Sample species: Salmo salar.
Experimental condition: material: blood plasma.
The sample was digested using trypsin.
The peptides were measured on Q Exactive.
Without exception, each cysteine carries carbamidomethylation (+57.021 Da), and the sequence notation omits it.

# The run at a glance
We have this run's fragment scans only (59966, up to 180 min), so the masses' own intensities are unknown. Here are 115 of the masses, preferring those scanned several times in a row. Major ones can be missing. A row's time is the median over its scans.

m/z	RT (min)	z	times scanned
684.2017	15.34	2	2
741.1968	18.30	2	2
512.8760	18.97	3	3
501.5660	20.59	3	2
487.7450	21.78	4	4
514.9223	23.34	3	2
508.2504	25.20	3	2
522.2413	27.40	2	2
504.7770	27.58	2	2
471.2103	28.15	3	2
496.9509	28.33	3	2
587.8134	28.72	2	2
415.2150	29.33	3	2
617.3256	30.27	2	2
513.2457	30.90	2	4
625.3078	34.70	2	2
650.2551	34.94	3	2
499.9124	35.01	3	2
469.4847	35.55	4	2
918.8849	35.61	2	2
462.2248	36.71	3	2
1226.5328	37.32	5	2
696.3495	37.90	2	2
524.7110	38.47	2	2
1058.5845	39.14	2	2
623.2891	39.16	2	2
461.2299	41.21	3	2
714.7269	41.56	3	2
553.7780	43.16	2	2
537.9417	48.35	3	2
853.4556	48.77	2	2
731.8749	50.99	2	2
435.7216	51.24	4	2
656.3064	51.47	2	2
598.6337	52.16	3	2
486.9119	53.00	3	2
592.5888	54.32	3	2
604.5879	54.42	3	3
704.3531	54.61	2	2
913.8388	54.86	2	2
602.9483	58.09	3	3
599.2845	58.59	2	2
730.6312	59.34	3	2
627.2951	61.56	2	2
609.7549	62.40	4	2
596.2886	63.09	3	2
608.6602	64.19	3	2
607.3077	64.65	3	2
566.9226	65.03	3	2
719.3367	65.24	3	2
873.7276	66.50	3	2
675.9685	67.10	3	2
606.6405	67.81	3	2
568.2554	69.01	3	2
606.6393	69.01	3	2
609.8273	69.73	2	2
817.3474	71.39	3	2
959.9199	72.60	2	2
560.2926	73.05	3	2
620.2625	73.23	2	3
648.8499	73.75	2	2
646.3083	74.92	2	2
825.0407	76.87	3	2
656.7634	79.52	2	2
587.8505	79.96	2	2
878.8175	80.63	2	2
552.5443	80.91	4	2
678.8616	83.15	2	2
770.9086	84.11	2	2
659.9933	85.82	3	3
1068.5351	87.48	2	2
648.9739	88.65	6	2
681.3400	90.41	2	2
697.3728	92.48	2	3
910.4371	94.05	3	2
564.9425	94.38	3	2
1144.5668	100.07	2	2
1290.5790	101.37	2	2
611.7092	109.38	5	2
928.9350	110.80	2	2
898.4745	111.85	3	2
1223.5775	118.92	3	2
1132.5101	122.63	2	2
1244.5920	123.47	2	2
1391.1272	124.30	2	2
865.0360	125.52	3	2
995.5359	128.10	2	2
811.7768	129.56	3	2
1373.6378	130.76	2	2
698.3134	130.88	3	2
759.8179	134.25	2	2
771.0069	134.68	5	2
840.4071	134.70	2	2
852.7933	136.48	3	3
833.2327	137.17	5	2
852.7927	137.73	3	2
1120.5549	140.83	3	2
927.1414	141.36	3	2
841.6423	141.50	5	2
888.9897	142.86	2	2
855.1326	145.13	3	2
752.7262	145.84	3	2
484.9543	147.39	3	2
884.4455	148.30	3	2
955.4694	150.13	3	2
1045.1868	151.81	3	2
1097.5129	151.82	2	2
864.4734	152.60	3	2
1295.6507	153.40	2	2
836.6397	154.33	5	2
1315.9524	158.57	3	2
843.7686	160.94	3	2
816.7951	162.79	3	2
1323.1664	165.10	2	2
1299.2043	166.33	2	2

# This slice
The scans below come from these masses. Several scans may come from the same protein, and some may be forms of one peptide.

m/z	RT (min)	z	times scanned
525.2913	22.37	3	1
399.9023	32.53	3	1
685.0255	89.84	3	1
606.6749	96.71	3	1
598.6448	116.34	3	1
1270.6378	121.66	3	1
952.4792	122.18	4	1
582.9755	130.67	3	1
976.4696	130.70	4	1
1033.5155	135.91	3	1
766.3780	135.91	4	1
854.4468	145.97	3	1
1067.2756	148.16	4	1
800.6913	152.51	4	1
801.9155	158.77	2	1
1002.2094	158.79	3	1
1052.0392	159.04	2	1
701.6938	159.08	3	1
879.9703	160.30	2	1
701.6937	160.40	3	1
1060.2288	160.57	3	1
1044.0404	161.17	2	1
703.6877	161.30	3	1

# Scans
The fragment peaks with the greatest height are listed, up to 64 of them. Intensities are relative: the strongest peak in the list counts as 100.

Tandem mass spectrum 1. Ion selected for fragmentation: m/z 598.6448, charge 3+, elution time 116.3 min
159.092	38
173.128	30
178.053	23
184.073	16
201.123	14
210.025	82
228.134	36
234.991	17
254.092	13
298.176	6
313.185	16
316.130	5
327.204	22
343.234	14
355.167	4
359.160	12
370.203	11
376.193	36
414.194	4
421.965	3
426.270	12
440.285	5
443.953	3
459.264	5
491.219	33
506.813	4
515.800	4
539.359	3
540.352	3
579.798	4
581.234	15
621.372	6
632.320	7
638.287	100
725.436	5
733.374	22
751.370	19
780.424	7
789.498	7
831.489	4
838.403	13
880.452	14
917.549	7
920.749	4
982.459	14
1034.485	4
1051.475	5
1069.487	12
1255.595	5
Fragment ions:
m/z 159.092: Imm-W
m/z 173.128: SI-CO internal
m/z 201.123: SI internal
m/z 228.134: b2
m/z 313.185: NVV internal
m/z 327.204: b3
m/z 376.193: y3
m/z 426.270: b4
m/z 491.219: y4
m/z 539.359: b5
m/z 638.287: y5
m/z 725.436: b6
m/z 751.370: y6
m/z 838.403: y7
m/z 982.459: y9
m/z 1051.475: y10-H2O
m/z 1069.487: y10
First choice: INVVLWSGSSIFDNSR, probability 99%
Protein: Cerebellin-2 (LOC123727253, A0ABM3CYA5)

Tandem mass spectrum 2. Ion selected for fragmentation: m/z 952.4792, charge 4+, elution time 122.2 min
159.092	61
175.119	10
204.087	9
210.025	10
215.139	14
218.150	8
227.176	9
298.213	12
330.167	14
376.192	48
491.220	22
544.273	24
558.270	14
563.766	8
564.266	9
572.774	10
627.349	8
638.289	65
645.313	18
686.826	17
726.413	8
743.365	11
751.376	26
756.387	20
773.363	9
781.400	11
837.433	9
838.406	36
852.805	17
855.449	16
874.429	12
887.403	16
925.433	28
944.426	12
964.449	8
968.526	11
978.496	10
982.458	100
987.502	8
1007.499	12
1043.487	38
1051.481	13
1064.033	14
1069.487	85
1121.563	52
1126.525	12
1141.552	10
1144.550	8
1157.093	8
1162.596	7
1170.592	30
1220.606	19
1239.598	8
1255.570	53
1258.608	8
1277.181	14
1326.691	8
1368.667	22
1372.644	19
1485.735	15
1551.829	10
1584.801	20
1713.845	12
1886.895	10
Relative to scan 1, the neutral mass is about 2012.98 Da heavier. Recurring here: scan 1's y3, y4, y5, y6, y7, y9 and y10.
Fragment ions:
m/z 159.092: Imm-W
m/z 175.119: y1
m/z 215.139: TL internal
m/z 330.167: TLD internal
m/z 376.192: y3
m/z 491.220: y4
m/z 558.270: b5
m/z 563.766: b12-H2O²⁺
m/z 564.266: b12-NH3²⁺
m/z 572.774: b12²⁺
m/z 638.289: y5
m/z 686.826: b14²⁺
m/z 743.365: b15²⁺
m/z 751.376: y6
m/z 773.363: b8
m/z 838.406: y7
m/z 887.403: b9
m/z 925.433: y8
m/z 944.426: b10
m/z 964.449: y9-H2O
m/z 982.458: y9
m/z 1007.499: b20²⁺
m/z 1043.487: b11
m/z 1051.481: y10-H2O
m/z 1064.033: b21²⁺
m/z 1069.487: y10
m/z 1126.525: b12-H2O
m/z 1144.550: b12
m/z 1170.592: b23²⁺
m/z 1239.598: b13-H2O
m/z 1255.570: y11
m/z 1368.667: y12
m/z 1372.644: b14
m/z 1485.735: b15
m/z 1584.801: b16
m/z 1713.845: b17
First choice: SGIYHSGANGVTLDLVEGDKINVVLWSGSSIFDNSR, probability 99%
Protein: Cerebellin-2 (LOC123727253, A0ABM3CYA5)

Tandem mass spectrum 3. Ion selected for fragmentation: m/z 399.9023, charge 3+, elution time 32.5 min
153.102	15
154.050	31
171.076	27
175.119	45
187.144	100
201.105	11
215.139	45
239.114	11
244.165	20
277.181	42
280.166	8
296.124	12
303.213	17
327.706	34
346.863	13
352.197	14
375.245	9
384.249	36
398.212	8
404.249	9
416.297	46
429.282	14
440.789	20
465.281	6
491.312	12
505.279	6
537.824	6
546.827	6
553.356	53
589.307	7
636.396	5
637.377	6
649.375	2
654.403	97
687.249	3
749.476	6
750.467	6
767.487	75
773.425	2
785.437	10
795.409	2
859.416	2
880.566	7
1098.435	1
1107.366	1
Fragment ions:
m/z 175.119: y1
m/z 187.144: TL-CO internal
m/z 215.139: TL internal
m/z 239.114: TH internal
m/z 277.181: y4²⁺
m/z 303.213: y2
m/z 327.706: y5²⁺
m/z 352.197: LTH internal
m/z 375.245: y6-H2O²⁺
m/z 384.249: y6²⁺
m/z 416.297: y3
m/z 440.789: y7²⁺
m/z 465.281: LLTH internal
m/z 491.312: y8²⁺
m/z 546.827: y9-H2O²⁺
m/z 553.356: y4
m/z 636.396: y5-H2O
m/z 637.377: y5-NH3
m/z 654.403: y5
m/z 749.476: y6-H2O
m/z 750.467: y6-NH3
m/z 767.487: y6
m/z 880.566: y7
First choice: SETLLTHLKR, probability 99%
Protein: Transcobalamin-2 (TCO2, C0H8M3)

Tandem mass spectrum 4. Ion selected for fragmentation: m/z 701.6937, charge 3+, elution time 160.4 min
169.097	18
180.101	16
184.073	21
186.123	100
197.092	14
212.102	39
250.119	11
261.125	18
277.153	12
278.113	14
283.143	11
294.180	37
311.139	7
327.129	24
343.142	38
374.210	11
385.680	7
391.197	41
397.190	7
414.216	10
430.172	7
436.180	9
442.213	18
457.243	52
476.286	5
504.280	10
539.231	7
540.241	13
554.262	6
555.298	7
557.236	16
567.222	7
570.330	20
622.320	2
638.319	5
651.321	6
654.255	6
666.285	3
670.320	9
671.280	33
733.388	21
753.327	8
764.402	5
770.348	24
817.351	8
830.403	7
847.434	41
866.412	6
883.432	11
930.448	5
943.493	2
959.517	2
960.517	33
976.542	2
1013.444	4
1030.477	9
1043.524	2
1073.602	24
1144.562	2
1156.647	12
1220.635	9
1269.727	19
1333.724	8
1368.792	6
Fragment ions:
m/z 186.123: a2
m/z 197.092: b2-NH3
m/z 212.102: PN internal
m/z 250.119: NY-CO internal
m/z 261.125: LM[Oxidation] internal
m/z 277.153: y2-NH3
m/z 278.113: NY internal
m/z 283.143: YF-CO internal
m/z 294.180: y2
m/z 311.139: YF internal
m/z 327.129: DPN internal
m/z 343.142: PNM internal
m/z 374.210: LM[Oxidation]L internal
m/z 391.197: LNY internal
m/z 442.213: PNMV internal
m/z 457.243: y3
m/z 504.280: LLNY internal
m/z 540.241: b5
m/z 554.262: NYLY internal
m/z 555.298: PNMVL internal
m/z 570.330: y4
m/z 654.255: b6-NH3
m/z 671.280: b6
m/z 733.388: y5
m/z 753.327: b7-NH3
m/z 770.348: b7
m/z 830.403: y6-NH3
m/z 847.434: y6
m/z 866.412: b8-NH3
m/z 883.432: b8
m/z 943.493: y7-NH3
m/z 960.517: y7
m/z 1013.444: b9-NH3
m/z 1073.602: y8
m/z 1220.635: y9
m/z 1269.727: y10-CH4SO
m/z 1333.724: y10
m/z 1368.792: y11-CH4SO
First choice: NVDPNMVLM[Oxidation]LLNYLYFK, probability 99%
Protein: Heparin cofactor 2 (LOC106603687, A0A1S3RLE8)

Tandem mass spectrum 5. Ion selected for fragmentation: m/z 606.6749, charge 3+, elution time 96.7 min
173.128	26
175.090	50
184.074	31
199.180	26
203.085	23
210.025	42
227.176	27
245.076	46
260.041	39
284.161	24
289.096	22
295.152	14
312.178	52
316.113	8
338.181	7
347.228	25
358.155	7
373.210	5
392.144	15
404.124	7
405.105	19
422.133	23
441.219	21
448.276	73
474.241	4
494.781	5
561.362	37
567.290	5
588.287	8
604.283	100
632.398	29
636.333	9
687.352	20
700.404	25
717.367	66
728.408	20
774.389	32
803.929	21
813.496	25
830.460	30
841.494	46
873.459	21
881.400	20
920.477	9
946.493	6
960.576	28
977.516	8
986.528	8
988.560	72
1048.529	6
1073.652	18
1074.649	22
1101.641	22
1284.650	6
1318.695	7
Fragment ions:
m/z 295.152: y2-NH3
m/z 312.178: y2
m/z 441.219: y3
m/z 494.781: b8²⁺
m/z 604.283: y4
m/z 717.367: y5
m/z 728.408: b6
m/z 813.496: a7
m/z 830.460: y6
m/z 841.494: b7
m/z 977.516: y7
m/z 988.560: b8
m/z 1073.652: a9
m/z 1074.649: a9+i
m/z 1101.641: b9
First choice: VIDRPFLFLIYEHR, probability 99%
Protein: Heparin cofactor 2 (LOC106603687, A0A1S3RLE8)

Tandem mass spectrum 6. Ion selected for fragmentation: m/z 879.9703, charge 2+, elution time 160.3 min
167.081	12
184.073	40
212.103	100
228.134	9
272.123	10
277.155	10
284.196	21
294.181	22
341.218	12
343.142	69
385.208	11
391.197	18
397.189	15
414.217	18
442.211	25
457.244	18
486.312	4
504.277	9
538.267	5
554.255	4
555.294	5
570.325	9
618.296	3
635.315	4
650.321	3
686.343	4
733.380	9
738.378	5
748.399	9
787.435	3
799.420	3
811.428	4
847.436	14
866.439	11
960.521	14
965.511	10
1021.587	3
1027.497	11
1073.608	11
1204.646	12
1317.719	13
Against scan 4, this peptide measures about 344.13 Da lighter. Recurring here: scan 4's y2, y3, y4, y6, y7 and y8.
Fragment ions:
m/z 212.103: b2
m/z 228.134: LN internal
m/z 277.155: y2-NH3
m/z 294.181: y2
m/z 341.218: LLN internal
m/z 343.142: b3
m/z 391.197: LNY internal
m/z 414.217: a4
m/z 442.211: b4
m/z 457.244: y3
m/z 504.277: LLNY internal
m/z 538.267: b5-NH3
m/z 555.294: b5
m/z 570.325: y4
m/z 686.343: b6
m/z 799.420: b7
m/z 847.436: y6
m/z 960.521: y7
m/z 1073.608: y8
m/z 1204.646: y9
m/z 1317.719: y10
First choice: PNMVLMLLNYLYFK, probability 99%
Protein: Heparin cofactor 2 (LOC106603687, A0A1S3RLE8)

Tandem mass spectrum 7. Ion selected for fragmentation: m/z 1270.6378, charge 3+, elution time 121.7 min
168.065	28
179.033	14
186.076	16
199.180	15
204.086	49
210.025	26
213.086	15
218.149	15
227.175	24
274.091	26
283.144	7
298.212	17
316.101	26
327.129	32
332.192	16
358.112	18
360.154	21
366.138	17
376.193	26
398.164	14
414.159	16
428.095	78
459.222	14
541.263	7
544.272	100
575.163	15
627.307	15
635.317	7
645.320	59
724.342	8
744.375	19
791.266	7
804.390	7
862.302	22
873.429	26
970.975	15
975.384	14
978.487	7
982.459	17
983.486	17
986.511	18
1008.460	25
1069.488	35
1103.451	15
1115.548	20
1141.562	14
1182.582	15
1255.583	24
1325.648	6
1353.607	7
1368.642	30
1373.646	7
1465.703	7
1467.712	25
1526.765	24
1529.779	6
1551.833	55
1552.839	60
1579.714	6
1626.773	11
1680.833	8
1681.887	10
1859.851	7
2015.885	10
Fragment ions:
m/z 376.193: y3
m/z 982.459: y9
m/z 1069.488: y10
m/z 1255.583: y11
m/z 1368.642: y12
m/z 1373.646: b14
m/z 1467.712: y13
m/z 1680.833: y15
First choice: SGIYHSGAN[Deamidated]GVTLDLVEGDKINVVLWSGSSIFDNSR isolated at M+2, probability 55%
Protein: Cerebellin-2 (LOC123727253, A0ABM3CYA5), if the peptide is right

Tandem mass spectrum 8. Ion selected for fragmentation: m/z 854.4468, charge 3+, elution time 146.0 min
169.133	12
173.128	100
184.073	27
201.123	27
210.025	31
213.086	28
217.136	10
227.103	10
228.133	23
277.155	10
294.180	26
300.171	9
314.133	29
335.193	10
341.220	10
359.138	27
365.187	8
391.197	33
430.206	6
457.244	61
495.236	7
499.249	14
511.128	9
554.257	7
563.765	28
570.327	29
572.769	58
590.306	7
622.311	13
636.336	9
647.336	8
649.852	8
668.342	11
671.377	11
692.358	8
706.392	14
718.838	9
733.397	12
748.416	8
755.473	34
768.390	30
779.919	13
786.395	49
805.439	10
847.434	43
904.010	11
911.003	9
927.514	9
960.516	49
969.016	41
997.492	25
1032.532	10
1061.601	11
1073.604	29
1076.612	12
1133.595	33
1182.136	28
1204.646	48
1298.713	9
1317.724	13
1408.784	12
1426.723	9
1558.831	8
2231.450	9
Fragment ions:
m/z 173.128: SL-CO internal
m/z 201.123: SL internal
m/z 213.086: DP internal
m/z 228.133: LN internal
m/z 277.155: y2-NH3
m/z 294.180: y2
m/z 341.220: LLN internal
m/z 359.138: PNM[Oxidation] internal
m/z 391.197: LNY internal
m/z 457.244: y3
m/z 499.249: b9²⁺
m/z 554.257: NYLY internal
m/z 563.765: b10-H2O²⁺
m/z 570.327: y4
m/z 572.769: b10²⁺
m/z 622.311: b11²⁺
m/z 671.377: b6
m/z 733.397: y5
m/z 768.390: b7-H2O
m/z 786.395: b7
m/z 847.434: y6
m/z 960.516: y7
m/z 997.492: b9
m/z 1073.604: y8
m/z 1204.646: y9
m/z 1317.724: y10
First choice: ESLKNVDPNM[Oxidation]VLMLLNYLYFK isolated at M+1, probability 99%
Protein: Heparin cofactor 2 (LOC106603687, A0A1S3RLE8)

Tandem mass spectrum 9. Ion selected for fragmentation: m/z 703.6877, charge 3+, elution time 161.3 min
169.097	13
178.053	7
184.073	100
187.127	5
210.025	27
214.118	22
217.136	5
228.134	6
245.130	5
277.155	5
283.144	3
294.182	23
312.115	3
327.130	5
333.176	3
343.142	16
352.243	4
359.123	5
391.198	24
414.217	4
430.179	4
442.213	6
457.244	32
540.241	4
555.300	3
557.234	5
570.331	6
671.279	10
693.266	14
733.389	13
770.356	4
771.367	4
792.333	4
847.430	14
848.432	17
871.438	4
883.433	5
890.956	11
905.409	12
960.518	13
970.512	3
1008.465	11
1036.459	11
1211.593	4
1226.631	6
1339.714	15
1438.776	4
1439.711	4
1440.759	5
Fragment ions: no ion series assigned
First choice: unassigned

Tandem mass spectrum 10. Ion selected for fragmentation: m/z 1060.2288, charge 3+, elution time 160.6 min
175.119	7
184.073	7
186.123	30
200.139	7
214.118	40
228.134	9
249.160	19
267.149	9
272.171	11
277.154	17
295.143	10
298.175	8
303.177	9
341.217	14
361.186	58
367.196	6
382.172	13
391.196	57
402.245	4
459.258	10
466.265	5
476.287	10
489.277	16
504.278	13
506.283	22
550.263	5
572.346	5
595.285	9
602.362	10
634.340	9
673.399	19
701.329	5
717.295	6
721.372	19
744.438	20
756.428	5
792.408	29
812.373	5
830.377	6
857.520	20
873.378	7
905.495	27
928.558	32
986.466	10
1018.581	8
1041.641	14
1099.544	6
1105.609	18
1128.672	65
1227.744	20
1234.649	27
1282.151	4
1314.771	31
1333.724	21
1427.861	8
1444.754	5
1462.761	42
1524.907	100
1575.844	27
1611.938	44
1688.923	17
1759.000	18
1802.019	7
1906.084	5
Fragment ions:
m/z 175.119: y1
m/z 200.139: NL-CO internal
m/z 228.134: NL internal
m/z 249.160: a2
m/z 272.171: y2
m/z 277.154: b2
m/z 341.217: NLL internal
m/z 361.186: y7²⁺
m/z 391.196: b3
m/z 476.287: a4
m/z 504.278: b4
m/z 506.283: y4
m/z 634.340: y6
m/z 721.372: y7
m/z 756.428: b7-NH3
m/z 792.408: y8
m/z 905.495: y9
m/z 1018.581: y10
m/z 1105.609: y11
m/z 1234.649: y12
m/z 1333.724: y13
m/z 1444.754: y14-H2O
m/z 1462.761: y14
m/z 1575.844: y15
m/z 1688.923: y16
m/z 1802.019: y17
First choice: LYNLLGVEDTEELLIEVESLIASGAPHPR isolated at M+1, probability 99%
Protein: Apolipoprotein F (APOF, B5X1J5)

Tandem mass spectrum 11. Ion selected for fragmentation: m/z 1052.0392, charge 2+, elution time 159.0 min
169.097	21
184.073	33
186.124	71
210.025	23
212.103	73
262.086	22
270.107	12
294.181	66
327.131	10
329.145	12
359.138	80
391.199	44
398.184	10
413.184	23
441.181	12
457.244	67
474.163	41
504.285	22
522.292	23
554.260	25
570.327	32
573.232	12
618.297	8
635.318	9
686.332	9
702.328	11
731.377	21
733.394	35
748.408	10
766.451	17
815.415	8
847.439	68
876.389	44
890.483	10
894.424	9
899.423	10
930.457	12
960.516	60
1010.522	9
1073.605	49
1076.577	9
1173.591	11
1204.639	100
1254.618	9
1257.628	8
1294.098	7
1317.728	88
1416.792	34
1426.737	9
The same neutral mass as scan 4, in a different charge state. A modification may sit on another residue here, which would move the fragments between the two sites. Shared peaks include that scan's y2, y3, y4, y5, y6, y7 and y8.
Fragment ions:
m/z 186.124: a2
m/z 212.103: PN internal
m/z 262.086: NM[Oxidation] internal
m/z 294.181: y2
m/z 327.131: DPN internal
m/z 329.145: b3
m/z 359.138: PNM[Oxidation] internal
m/z 391.199: LNY internal
m/z 457.244: y3
m/z 474.163: DPNM[Oxidation] internal
m/z 554.260: NYLY internal
m/z 570.327: y4
m/z 702.328: PNM[Oxidation]VLM internal
m/z 733.394: y5
m/z 847.439: y6
m/z 899.423: b8
m/z 960.516: y7
m/z 1073.605: y8
m/z 1204.639: y9
m/z 1317.728: y10
m/z 1416.792: y11
First choice: NVDPNM[Oxidation]VLMLLNYLYFK, probability 99%
Protein: Heparin cofactor 2 (LOC106603687, A0A1S3RLE8)

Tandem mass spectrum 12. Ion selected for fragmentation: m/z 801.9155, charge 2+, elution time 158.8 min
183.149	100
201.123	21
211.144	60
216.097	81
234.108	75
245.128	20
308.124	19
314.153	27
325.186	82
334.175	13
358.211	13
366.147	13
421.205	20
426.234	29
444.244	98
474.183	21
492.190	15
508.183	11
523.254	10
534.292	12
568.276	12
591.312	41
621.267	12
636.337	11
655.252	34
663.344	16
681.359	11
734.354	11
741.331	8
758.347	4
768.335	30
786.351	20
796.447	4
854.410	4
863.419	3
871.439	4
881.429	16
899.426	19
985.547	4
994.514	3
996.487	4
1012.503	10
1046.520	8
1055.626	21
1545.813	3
Fragment ions:
m/z 183.149: PI-CO internal
m/z 201.123: b2
m/z 211.144: PI internal
m/z 216.097: y2-H2O
m/z 234.108: y2
m/z 245.128: FP internal
m/z 308.124: SGY internal
m/z 314.153: b3-H2O
m/z 325.186: PIN internal
m/z 334.175: GYL internal
m/z 358.211: LFP internal
m/z 366.147: SMF internal
m/z 421.205: SGYL internal
m/z 426.234: y4-H2O
m/z 444.244: y4
m/z 591.312: y5
m/z 758.347: a7
m/z 768.335: b7-H2O
m/z 786.351: b7
m/z 871.439: a8
m/z 899.426: b8
First choice: ISMFSGYLLFPINT, probability 90%
Protein: Cerebellin-2 (LOC123727253, A0ABM3CYA5)

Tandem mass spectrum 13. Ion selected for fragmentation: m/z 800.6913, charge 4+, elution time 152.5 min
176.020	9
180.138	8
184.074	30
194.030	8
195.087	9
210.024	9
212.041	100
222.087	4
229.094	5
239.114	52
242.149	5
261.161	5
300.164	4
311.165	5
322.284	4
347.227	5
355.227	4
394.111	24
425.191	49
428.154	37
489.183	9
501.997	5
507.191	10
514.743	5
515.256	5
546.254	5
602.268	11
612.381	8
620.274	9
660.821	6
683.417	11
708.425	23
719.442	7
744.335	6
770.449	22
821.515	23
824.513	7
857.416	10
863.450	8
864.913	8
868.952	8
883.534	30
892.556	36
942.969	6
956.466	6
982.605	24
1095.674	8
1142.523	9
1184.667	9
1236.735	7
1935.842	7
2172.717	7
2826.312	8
Fragment ions:
m/z 515.256: b4
m/z 708.425: y6
m/z 744.335: b6
m/z 821.515: y7
m/z 857.416: b7
m/z 864.913: b15²⁺
m/z 892.556: y8
m/z 1142.523: b10-H2O
First choice: TYLHNDIESSLVNNQPVVGLLALYTLALK isolated at M+1, probability 90%
Protein: Transcobalamin-2 (TCO2, C0H8M3)

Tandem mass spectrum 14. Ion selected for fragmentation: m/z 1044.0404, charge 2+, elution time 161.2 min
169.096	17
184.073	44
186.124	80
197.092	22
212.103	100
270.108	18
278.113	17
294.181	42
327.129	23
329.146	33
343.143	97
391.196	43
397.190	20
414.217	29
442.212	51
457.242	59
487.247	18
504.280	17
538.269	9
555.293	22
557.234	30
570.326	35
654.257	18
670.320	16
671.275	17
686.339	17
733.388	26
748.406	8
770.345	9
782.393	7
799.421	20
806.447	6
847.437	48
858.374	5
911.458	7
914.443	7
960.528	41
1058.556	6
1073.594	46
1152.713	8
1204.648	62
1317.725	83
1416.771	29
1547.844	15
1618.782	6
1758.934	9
Relative to scan 4, the neutral mass is about 15.99 Da lighter. Shared peaks include that scan's b7, y2, y3, y4, y5, y6, y7 and y8. Shifted by that mass: that scan's y9 to 1204.648, y10 to 1317.725.
Fragment ions:
m/z 186.124: a2
m/z 197.092: b2-NH3
m/z 212.103: PN internal
m/z 278.113: NY internal
m/z 294.181: y2
m/z 327.129: DPN internal
m/z 329.146: b3
m/z 343.143: PNM internal
m/z 391.196: LNY internal
m/z 442.212: PNMV internal
m/z 457.242: y3
m/z 504.280: LLNY internal
m/z 555.293: PNMVL internal
m/z 570.326: y4
m/z 654.257: b6-NH3
m/z 671.275: b6
m/z 686.339: PNMVLM internal
m/z 733.388: y5
m/z 770.345: b7
m/z 847.437: y6
m/z 960.528: y7
m/z 1073.594: y8
m/z 1204.648: y9
m/z 1317.725: y10
m/z 1416.771: y11
m/z 1547.844: y12
m/z 1758.934: y14
First choice: NVDPNMVLMLLNYLYFK, probability 99%
Protein: Heparin cofactor 2 (LOC106603687, A0A1S3RLE8)

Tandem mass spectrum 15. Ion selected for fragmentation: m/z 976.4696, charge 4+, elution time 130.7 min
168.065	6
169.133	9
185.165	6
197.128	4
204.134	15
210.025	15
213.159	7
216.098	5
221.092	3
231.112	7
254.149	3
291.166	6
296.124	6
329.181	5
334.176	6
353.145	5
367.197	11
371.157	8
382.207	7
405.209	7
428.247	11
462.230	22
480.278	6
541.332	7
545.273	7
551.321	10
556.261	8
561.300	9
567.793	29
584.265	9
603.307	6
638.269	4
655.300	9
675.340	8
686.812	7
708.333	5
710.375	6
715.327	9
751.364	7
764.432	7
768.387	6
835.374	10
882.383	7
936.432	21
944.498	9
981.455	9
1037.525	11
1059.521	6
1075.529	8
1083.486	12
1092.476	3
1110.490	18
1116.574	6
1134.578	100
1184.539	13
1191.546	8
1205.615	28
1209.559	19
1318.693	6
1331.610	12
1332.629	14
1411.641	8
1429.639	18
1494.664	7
Fragment ions:
m/z 185.165: a2
m/z 204.134: y2
m/z 213.159: b2
m/z 254.149: PVG internal
m/z 291.166: y3
m/z 329.181: ITN internal
m/z 371.157: PDTG internal
m/z 382.207: PVGGA internal
m/z 405.209: y4
m/z 428.247: b4
m/z 462.230: y5
m/z 541.332: b5
m/z 545.273: PVGGAY internal
m/z 561.300: y6
m/z 584.265: y11-NH3²⁺
m/z 675.340: y7
m/z 710.375: b7-NH3
m/z 835.374: y8
m/z 1075.529: b10
m/z 1083.486: y10
m/z 1184.539: y11
m/z 1331.610: y12
m/z 1494.664: y13
First choice: VITNIGEAYNPDTGVFTAPVGGAYYFTFTCNVGNSGK isolated at M+1, probability 85%
Protein: Cerebellin-2 (LOC123727253, A0ABM3CYA5)

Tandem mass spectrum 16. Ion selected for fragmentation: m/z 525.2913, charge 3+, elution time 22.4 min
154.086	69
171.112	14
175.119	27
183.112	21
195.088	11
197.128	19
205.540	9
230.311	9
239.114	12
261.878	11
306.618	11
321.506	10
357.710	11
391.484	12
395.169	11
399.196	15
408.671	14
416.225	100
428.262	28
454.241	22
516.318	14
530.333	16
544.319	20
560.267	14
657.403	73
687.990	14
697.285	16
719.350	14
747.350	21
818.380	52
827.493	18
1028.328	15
Fragment ions:
m/z 171.112: AV internal
m/z 175.119: y1
m/z 399.196: y4-NH3
m/z 416.225: y4
m/z 544.319: y5
m/z 657.403: y6
m/z 747.350: b6
m/z 818.380: b7
First choice: NRGQYQAVLKPGSR, probability 90%
Protein: Apolipoprotein F (APOF, B5X1J5)

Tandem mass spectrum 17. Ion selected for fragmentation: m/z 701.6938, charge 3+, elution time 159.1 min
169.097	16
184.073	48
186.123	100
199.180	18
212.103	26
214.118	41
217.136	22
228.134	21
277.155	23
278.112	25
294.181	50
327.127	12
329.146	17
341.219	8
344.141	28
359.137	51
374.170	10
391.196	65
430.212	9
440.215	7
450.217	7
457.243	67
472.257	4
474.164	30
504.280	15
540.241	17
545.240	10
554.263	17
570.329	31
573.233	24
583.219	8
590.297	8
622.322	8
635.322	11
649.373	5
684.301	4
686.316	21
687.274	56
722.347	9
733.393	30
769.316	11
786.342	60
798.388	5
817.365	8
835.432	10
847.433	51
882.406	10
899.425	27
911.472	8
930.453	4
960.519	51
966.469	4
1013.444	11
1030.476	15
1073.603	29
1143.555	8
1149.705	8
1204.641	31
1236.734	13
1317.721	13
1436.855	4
The same precursor as scan 4. A modification may sit on another residue here, which would move the fragments between the two sites. The peaks in common include that scan's b5, y2, y3, y4, y5, y6, y7 and y8.
Fragment ions:
m/z 186.123: a2
m/z 212.103: PN internal
m/z 214.118: b2
m/z 228.134: LN internal
m/z 277.155: y2-NH3
m/z 278.112: NY internal
m/z 294.181: y2
m/z 327.127: DPN internal
m/z 329.146: b3
m/z 341.219: LLN internal
m/z 359.137: PNM[Oxidation] internal
m/z 391.196: LNY internal
m/z 440.215: y3-NH3
m/z 457.243: y3
m/z 472.257: MLLN internal
m/z 474.164: DPNM[Oxidation] internal
m/z 504.280: LLNY internal
m/z 540.241: b5
m/z 554.263: NYLY internal
m/z 570.329: y4
m/z 687.274: b6
m/z 722.347: b7-CH4SO
m/z 733.393: y5
m/z 769.316: b7-NH3
m/z 786.342: b7
m/z 835.432: b8-CH4SO
m/z 847.433: y6
m/z 882.406: b8-NH3
m/z 899.425: b8
m/z 960.519: y7
m/z 966.469: b9-CH4SO
m/z 1013.444: b9-NH3
m/z 1030.476: b9
m/z 1073.603: y8
m/z 1143.555: b10
m/z 1204.641: y9
m/z 1317.721: y10
First choice: NVDPNM[Oxidation]VLMLLNYLYFK, probability 99%
Protein: Heparin cofactor 2 (LOC106603687, A0A1S3RLE8)

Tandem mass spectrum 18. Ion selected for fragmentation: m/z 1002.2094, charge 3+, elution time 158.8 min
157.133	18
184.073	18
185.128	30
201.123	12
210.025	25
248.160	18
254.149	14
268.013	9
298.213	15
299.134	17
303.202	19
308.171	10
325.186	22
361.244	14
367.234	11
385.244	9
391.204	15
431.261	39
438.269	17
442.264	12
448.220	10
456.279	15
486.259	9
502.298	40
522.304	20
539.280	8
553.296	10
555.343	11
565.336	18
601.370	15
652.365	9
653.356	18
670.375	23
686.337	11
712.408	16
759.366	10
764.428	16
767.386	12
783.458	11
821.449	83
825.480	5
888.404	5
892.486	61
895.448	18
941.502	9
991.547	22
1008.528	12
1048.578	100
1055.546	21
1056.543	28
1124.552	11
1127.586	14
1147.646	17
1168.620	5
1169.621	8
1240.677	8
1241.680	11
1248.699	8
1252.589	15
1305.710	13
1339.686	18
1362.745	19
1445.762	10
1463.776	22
Fragment ions:
m/z 157.133: a2
m/z 185.128: b2
m/z 201.123: LS internal
m/z 298.213: b3
m/z 303.202: y3
m/z 367.234: b4-H2O
m/z 385.244: b4
m/z 431.261: y5
m/z 438.269: b5-H2O
m/z 456.279: b5
m/z 502.298: y6
m/z 555.343: b6
m/z 601.370: y7
m/z 652.365: b7-H2O
m/z 653.356: y15²⁺
m/z 670.375: b7
m/z 764.428: y8
m/z 783.458: b8
m/z 821.449: y9
m/z 892.486: y10
m/z 991.547: y11
m/z 1048.578: y12
m/z 1056.543: b11
m/z 1127.586: b12
m/z 1147.646: y13
m/z 1240.677: b13
m/z 1241.680: b13+i
m/z 1248.699: y14
m/z 1305.710: y15
m/z 1362.745: y16
m/z 1445.762: y17-H2O
m/z 1463.776: y17
First choice: AILSAVDLGTDALMAVTGGTVGVAGYVAGAGVK, probability 99%
Protein: Apolipoprotein F (APOF, B5X1J5)

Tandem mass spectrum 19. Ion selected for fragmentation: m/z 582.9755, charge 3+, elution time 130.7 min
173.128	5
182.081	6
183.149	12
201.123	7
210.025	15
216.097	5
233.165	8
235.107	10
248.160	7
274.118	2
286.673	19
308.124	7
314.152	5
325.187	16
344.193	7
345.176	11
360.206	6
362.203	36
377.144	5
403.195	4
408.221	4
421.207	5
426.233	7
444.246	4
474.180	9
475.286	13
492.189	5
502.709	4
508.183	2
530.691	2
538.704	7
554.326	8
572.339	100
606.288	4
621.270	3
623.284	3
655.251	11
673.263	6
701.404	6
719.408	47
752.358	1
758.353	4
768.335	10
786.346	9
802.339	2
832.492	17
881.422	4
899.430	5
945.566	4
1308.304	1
Fragment ions:
m/z 173.128: a2
m/z 201.123: b2
m/z 216.097: NT internal
m/z 235.107: FS internal
m/z 248.160: y2
m/z 286.673: y5²⁺
m/z 308.124: SGY internal
m/z 325.187: PIN internal
m/z 344.193: y3-H2O
m/z 345.176: y3-NH3
m/z 360.206: y6²⁺
m/z 362.203: y3
m/z 421.207: SGYL internal
m/z 426.233: PINT internal
m/z 475.286: y4
m/z 554.326: y5-H2O
m/z 572.339: y5
m/z 621.270: b6-H2O
m/z 701.404: y6-H2O
m/z 719.408: y6
m/z 802.339: b7
m/z 832.492: y7
First choice: ISM[Oxidation]FSGYLLFPINTK, probability 99%
Protein: Cerebellin-2 (LOC123727253, A0ABM3CYA5)

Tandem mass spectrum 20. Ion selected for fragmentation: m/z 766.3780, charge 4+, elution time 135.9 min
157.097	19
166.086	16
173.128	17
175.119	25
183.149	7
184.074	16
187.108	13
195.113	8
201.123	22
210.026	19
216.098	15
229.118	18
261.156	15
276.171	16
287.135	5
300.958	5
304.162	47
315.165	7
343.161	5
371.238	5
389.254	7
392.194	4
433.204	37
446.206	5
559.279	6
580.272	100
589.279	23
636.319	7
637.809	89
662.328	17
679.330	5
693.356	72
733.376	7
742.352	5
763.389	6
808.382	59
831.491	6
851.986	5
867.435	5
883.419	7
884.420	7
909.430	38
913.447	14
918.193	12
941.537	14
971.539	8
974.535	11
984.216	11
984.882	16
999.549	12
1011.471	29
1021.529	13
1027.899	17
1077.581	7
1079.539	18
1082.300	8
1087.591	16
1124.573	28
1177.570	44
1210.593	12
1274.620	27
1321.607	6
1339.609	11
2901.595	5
Fragment ions:
m/z 175.119: y1
m/z 201.123: DL-CO internal
m/z 216.098: QS internal
m/z 229.118: DL internal
m/z 276.171: b2
m/z 287.135: y2-NH3
m/z 304.162: y2
m/z 315.165: b5-NH3²⁺
m/z 343.161: IDN internal
m/z 371.238: b3-H2O
m/z 389.254: b3
m/z 433.204: y3
m/z 580.272: y4
m/z 693.356: y5
m/z 742.352: y12²⁺
m/z 808.382: y6
m/z 909.430: y7
m/z 913.447: y15²⁺
m/z 1011.471: b8
m/z 1079.539: y9
m/z 1124.573: b9
First choice: FKLEQSYDLIDNLKEM[Oxidation]GLTDLFEER, probability 99%
Protein: Heparin cofactor 2 (LOC106603687, A0A1S3RLE8)

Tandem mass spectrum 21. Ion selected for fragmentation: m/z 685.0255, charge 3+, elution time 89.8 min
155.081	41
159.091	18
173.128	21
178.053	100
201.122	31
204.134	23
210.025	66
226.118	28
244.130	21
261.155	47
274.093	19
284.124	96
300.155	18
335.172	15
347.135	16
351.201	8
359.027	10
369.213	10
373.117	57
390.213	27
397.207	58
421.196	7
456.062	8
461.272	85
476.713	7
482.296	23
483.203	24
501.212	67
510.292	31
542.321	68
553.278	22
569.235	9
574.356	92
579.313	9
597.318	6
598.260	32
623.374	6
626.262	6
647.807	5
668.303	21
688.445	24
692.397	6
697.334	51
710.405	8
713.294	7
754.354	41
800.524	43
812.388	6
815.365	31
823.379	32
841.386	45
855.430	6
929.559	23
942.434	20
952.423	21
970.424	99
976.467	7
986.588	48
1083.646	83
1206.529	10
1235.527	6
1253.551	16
Fragment ions:
m/z 155.081: PG internal
m/z 173.128: LS-CO internal
m/z 201.122: LS internal
m/z 244.130: y2-NH3
m/z 261.155: y2
m/z 284.124: EPG internal
m/z 300.155: GEL internal
m/z 373.117: PCD internal
m/z 397.207: PGEL internal
m/z 421.196: b8²⁺
m/z 461.272: y4
m/z 476.713: b9-H2O²⁺
m/z 483.203: b4-H2O
m/z 501.212: b4
m/z 510.292: PGELL internal
m/z 542.321: y10²⁺
m/z 569.235: PCDPV internal
m/z 574.356: y5
m/z 598.260: b5
m/z 623.374: PGELLL internal
m/z 626.262: PCDPVG internal
m/z 697.334: b6
m/z 754.354: b7
m/z 800.524: y7
m/z 823.379: b8-H2O
m/z 841.386: b8
m/z 929.559: y8
m/z 942.434: a9
m/z 952.423: b9-H2O
m/z 970.424: b9
m/z 986.588: y9
m/z 1083.646: y10
m/z 1235.527: b12-H2O
m/z 1253.551: b12
First choice: KPCDPVGSEPGELLLSLNK, probability 99%
Protein: Transcobalamin-2 (TCO2, C0H8M3)

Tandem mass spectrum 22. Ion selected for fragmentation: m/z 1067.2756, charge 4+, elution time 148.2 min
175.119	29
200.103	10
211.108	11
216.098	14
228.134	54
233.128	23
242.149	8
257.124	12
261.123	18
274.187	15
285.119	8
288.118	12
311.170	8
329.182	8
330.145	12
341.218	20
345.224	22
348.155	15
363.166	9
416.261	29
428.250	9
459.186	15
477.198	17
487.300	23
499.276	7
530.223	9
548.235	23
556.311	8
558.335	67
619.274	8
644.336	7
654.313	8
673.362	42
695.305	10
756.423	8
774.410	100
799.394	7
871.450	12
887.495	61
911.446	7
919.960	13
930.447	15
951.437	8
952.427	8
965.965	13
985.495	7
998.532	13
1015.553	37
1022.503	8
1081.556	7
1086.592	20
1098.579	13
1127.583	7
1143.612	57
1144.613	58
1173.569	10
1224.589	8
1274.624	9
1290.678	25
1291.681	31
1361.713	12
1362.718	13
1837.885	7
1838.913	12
Fragment ions:
m/z 175.119: y1
m/z 428.250: b4
m/z 556.311: b5
m/z 930.447: y17²⁺
m/z 985.495: y28³⁺
First choice: KPTTQPAAATTEDPAIQSSDPKGNSSIHTAMQARSTVEGER, probability 35%

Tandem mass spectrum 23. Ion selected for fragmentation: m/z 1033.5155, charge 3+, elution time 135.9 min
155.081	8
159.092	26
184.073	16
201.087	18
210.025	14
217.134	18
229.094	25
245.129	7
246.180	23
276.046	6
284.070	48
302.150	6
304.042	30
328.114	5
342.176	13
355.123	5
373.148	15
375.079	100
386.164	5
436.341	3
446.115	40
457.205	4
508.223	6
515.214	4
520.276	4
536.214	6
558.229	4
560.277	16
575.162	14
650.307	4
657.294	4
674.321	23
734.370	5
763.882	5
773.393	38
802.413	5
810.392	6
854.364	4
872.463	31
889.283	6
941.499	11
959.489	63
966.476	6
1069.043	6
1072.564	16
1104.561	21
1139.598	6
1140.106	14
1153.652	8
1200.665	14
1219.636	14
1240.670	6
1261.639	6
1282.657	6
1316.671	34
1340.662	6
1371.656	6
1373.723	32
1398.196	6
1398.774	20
Fragment ions:
m/z 159.092: Imm-W
m/z 229.094: b2
m/z 302.150: GPF internal
m/z 342.176: b3
m/z 386.164: GEQA internal
m/z 457.205: b4
m/z 560.277: y5
m/z 657.294: y6-NH3
m/z 674.321: y6
m/z 773.393: y7
m/z 872.463: y8
m/z 959.489: y9
m/z 1072.564: y10
m/z 1219.636: y11
m/z 1261.639: b22-NH3²⁺
m/z 1316.671: y12
m/z 1373.723: y13
First choice: NNIDFTFEKETSLWGPFLSVVNGEQAR, probability 90%
Protein: Transcobalamin-2 (TCO2, C0H8M3)

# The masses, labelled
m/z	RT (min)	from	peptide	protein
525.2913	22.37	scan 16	NRGQYQAVLKPGSR	APOF
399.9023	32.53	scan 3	SETLLTHLKR	TCO2
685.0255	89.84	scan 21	KPCDPVGSEPGELLLSLNK	TCO2
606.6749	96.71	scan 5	VIDRPFLFLIYEHR	Heparin cofactor 2 (A0A1S3RLE8)
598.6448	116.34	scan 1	INVVLWSGSSIFDNSR	Cerebellin-2 (A0ABM3CYA5)
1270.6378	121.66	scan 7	SGIYHSGAN[Deamidated]GVTLDLVEGDKINVVLWSGSSIFDNSR isolated at M+2 (uncertain)	Cerebellin-2 (A0ABM3CYA5), if the peptide is right
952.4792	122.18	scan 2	SGIYHSGANGVTLDLVEGDKINVVLWSGSSIFDNSR	Cerebellin-2 (A0ABM3CYA5)
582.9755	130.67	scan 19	ISM[Oxidation]FSGYLLFPINTK	Cerebellin-2 (A0ABM3CYA5)
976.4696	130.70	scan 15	VITNIGEAYNPDTGVFTAPVGGAYYFTFTCNVGNSGK isolated at M+1	Cerebellin-2 (A0ABM3CYA5)
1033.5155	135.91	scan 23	NNIDFTFEKETSLWGPFLSVVNGEQAR	TCO2
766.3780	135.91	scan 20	FKLEQSYDLIDNLKEM[Oxidation]GLTDLFEER	Heparin cofactor 2 (A0A1S3RLE8)
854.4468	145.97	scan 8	ESLKNVDPNM[Oxidation]VLMLLNYLYFK isolated at M+1	Heparin cofactor 2 (A0A1S3RLE8)
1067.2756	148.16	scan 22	KPTTQPAAATTEDPAIQSSDPKGNSSIHTAMQARSTVEGER (only a guess)	-
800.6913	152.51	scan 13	TYLHNDIESSLVNNQPVVGLLALYTLALK isolated at M+1	TCO2
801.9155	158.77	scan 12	ISMFSGYLLFPINT	Cerebellin-2 (A0ABM3CYA5)
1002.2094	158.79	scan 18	AILSAVDLGTDALMAVTGGTVGVAGYVAGAGVK	APOF
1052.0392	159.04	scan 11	NVDPNM[Oxidation]VLMLLNYLYFK	Heparin cofactor 2 (A0A1S3RLE8)
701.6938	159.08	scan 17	NVDPNM[Oxidation]VLMLLNYLYFK	Heparin cofactor 2 (A0A1S3RLE8)
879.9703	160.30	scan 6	PNMVLMLLNYLYFK	Heparin cofactor 2 (A0A1S3RLE8)
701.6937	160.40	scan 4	NVDPNMVLM[Oxidation]LLNYLYFK	Heparin cofactor 2 (A0A1S3RLE8)
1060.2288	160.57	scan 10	LYNLLGVEDTEELLIEVESLIASGAPHPR isolated at M+1	APOF
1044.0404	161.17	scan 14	NVDPNMVLMLLNYLYFK	Heparin cofactor 2 (A0A1S3RLE8)
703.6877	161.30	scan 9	unknown	-

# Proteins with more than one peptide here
- Scans 1, 2, 12, 15 and 19: 5 peptides of Cerebellin-2 (LOC123727253, A0ABM3CYA5). These scans cover residues 120-156 and 179-229 of its 229 residues. Scan 7 may belong here too.
- Scans 3, 13, 21 and 23: 4 peptides of Transcobalamin-2 (TCO2, C0H8M3). These scans cover residues 17-35, 76-104, 121-130 and 362-388 of its 426 residues.
- Scans 4, 5, 6, 8, 11, 14, 17 and 20: 5 peptides of Heparin cofactor 2 (LOC106603687, A0A1S3RLE8). These scans cover residues 290-310, 411-435 and 484-497 of its 513 residues.
- Scans 10, 16 and 18: 3 peptides of Apolipoprotein F (APOF, B5X1J5). These scans cover residues 156-184, 276-289 and 371-403 of its 438 residues.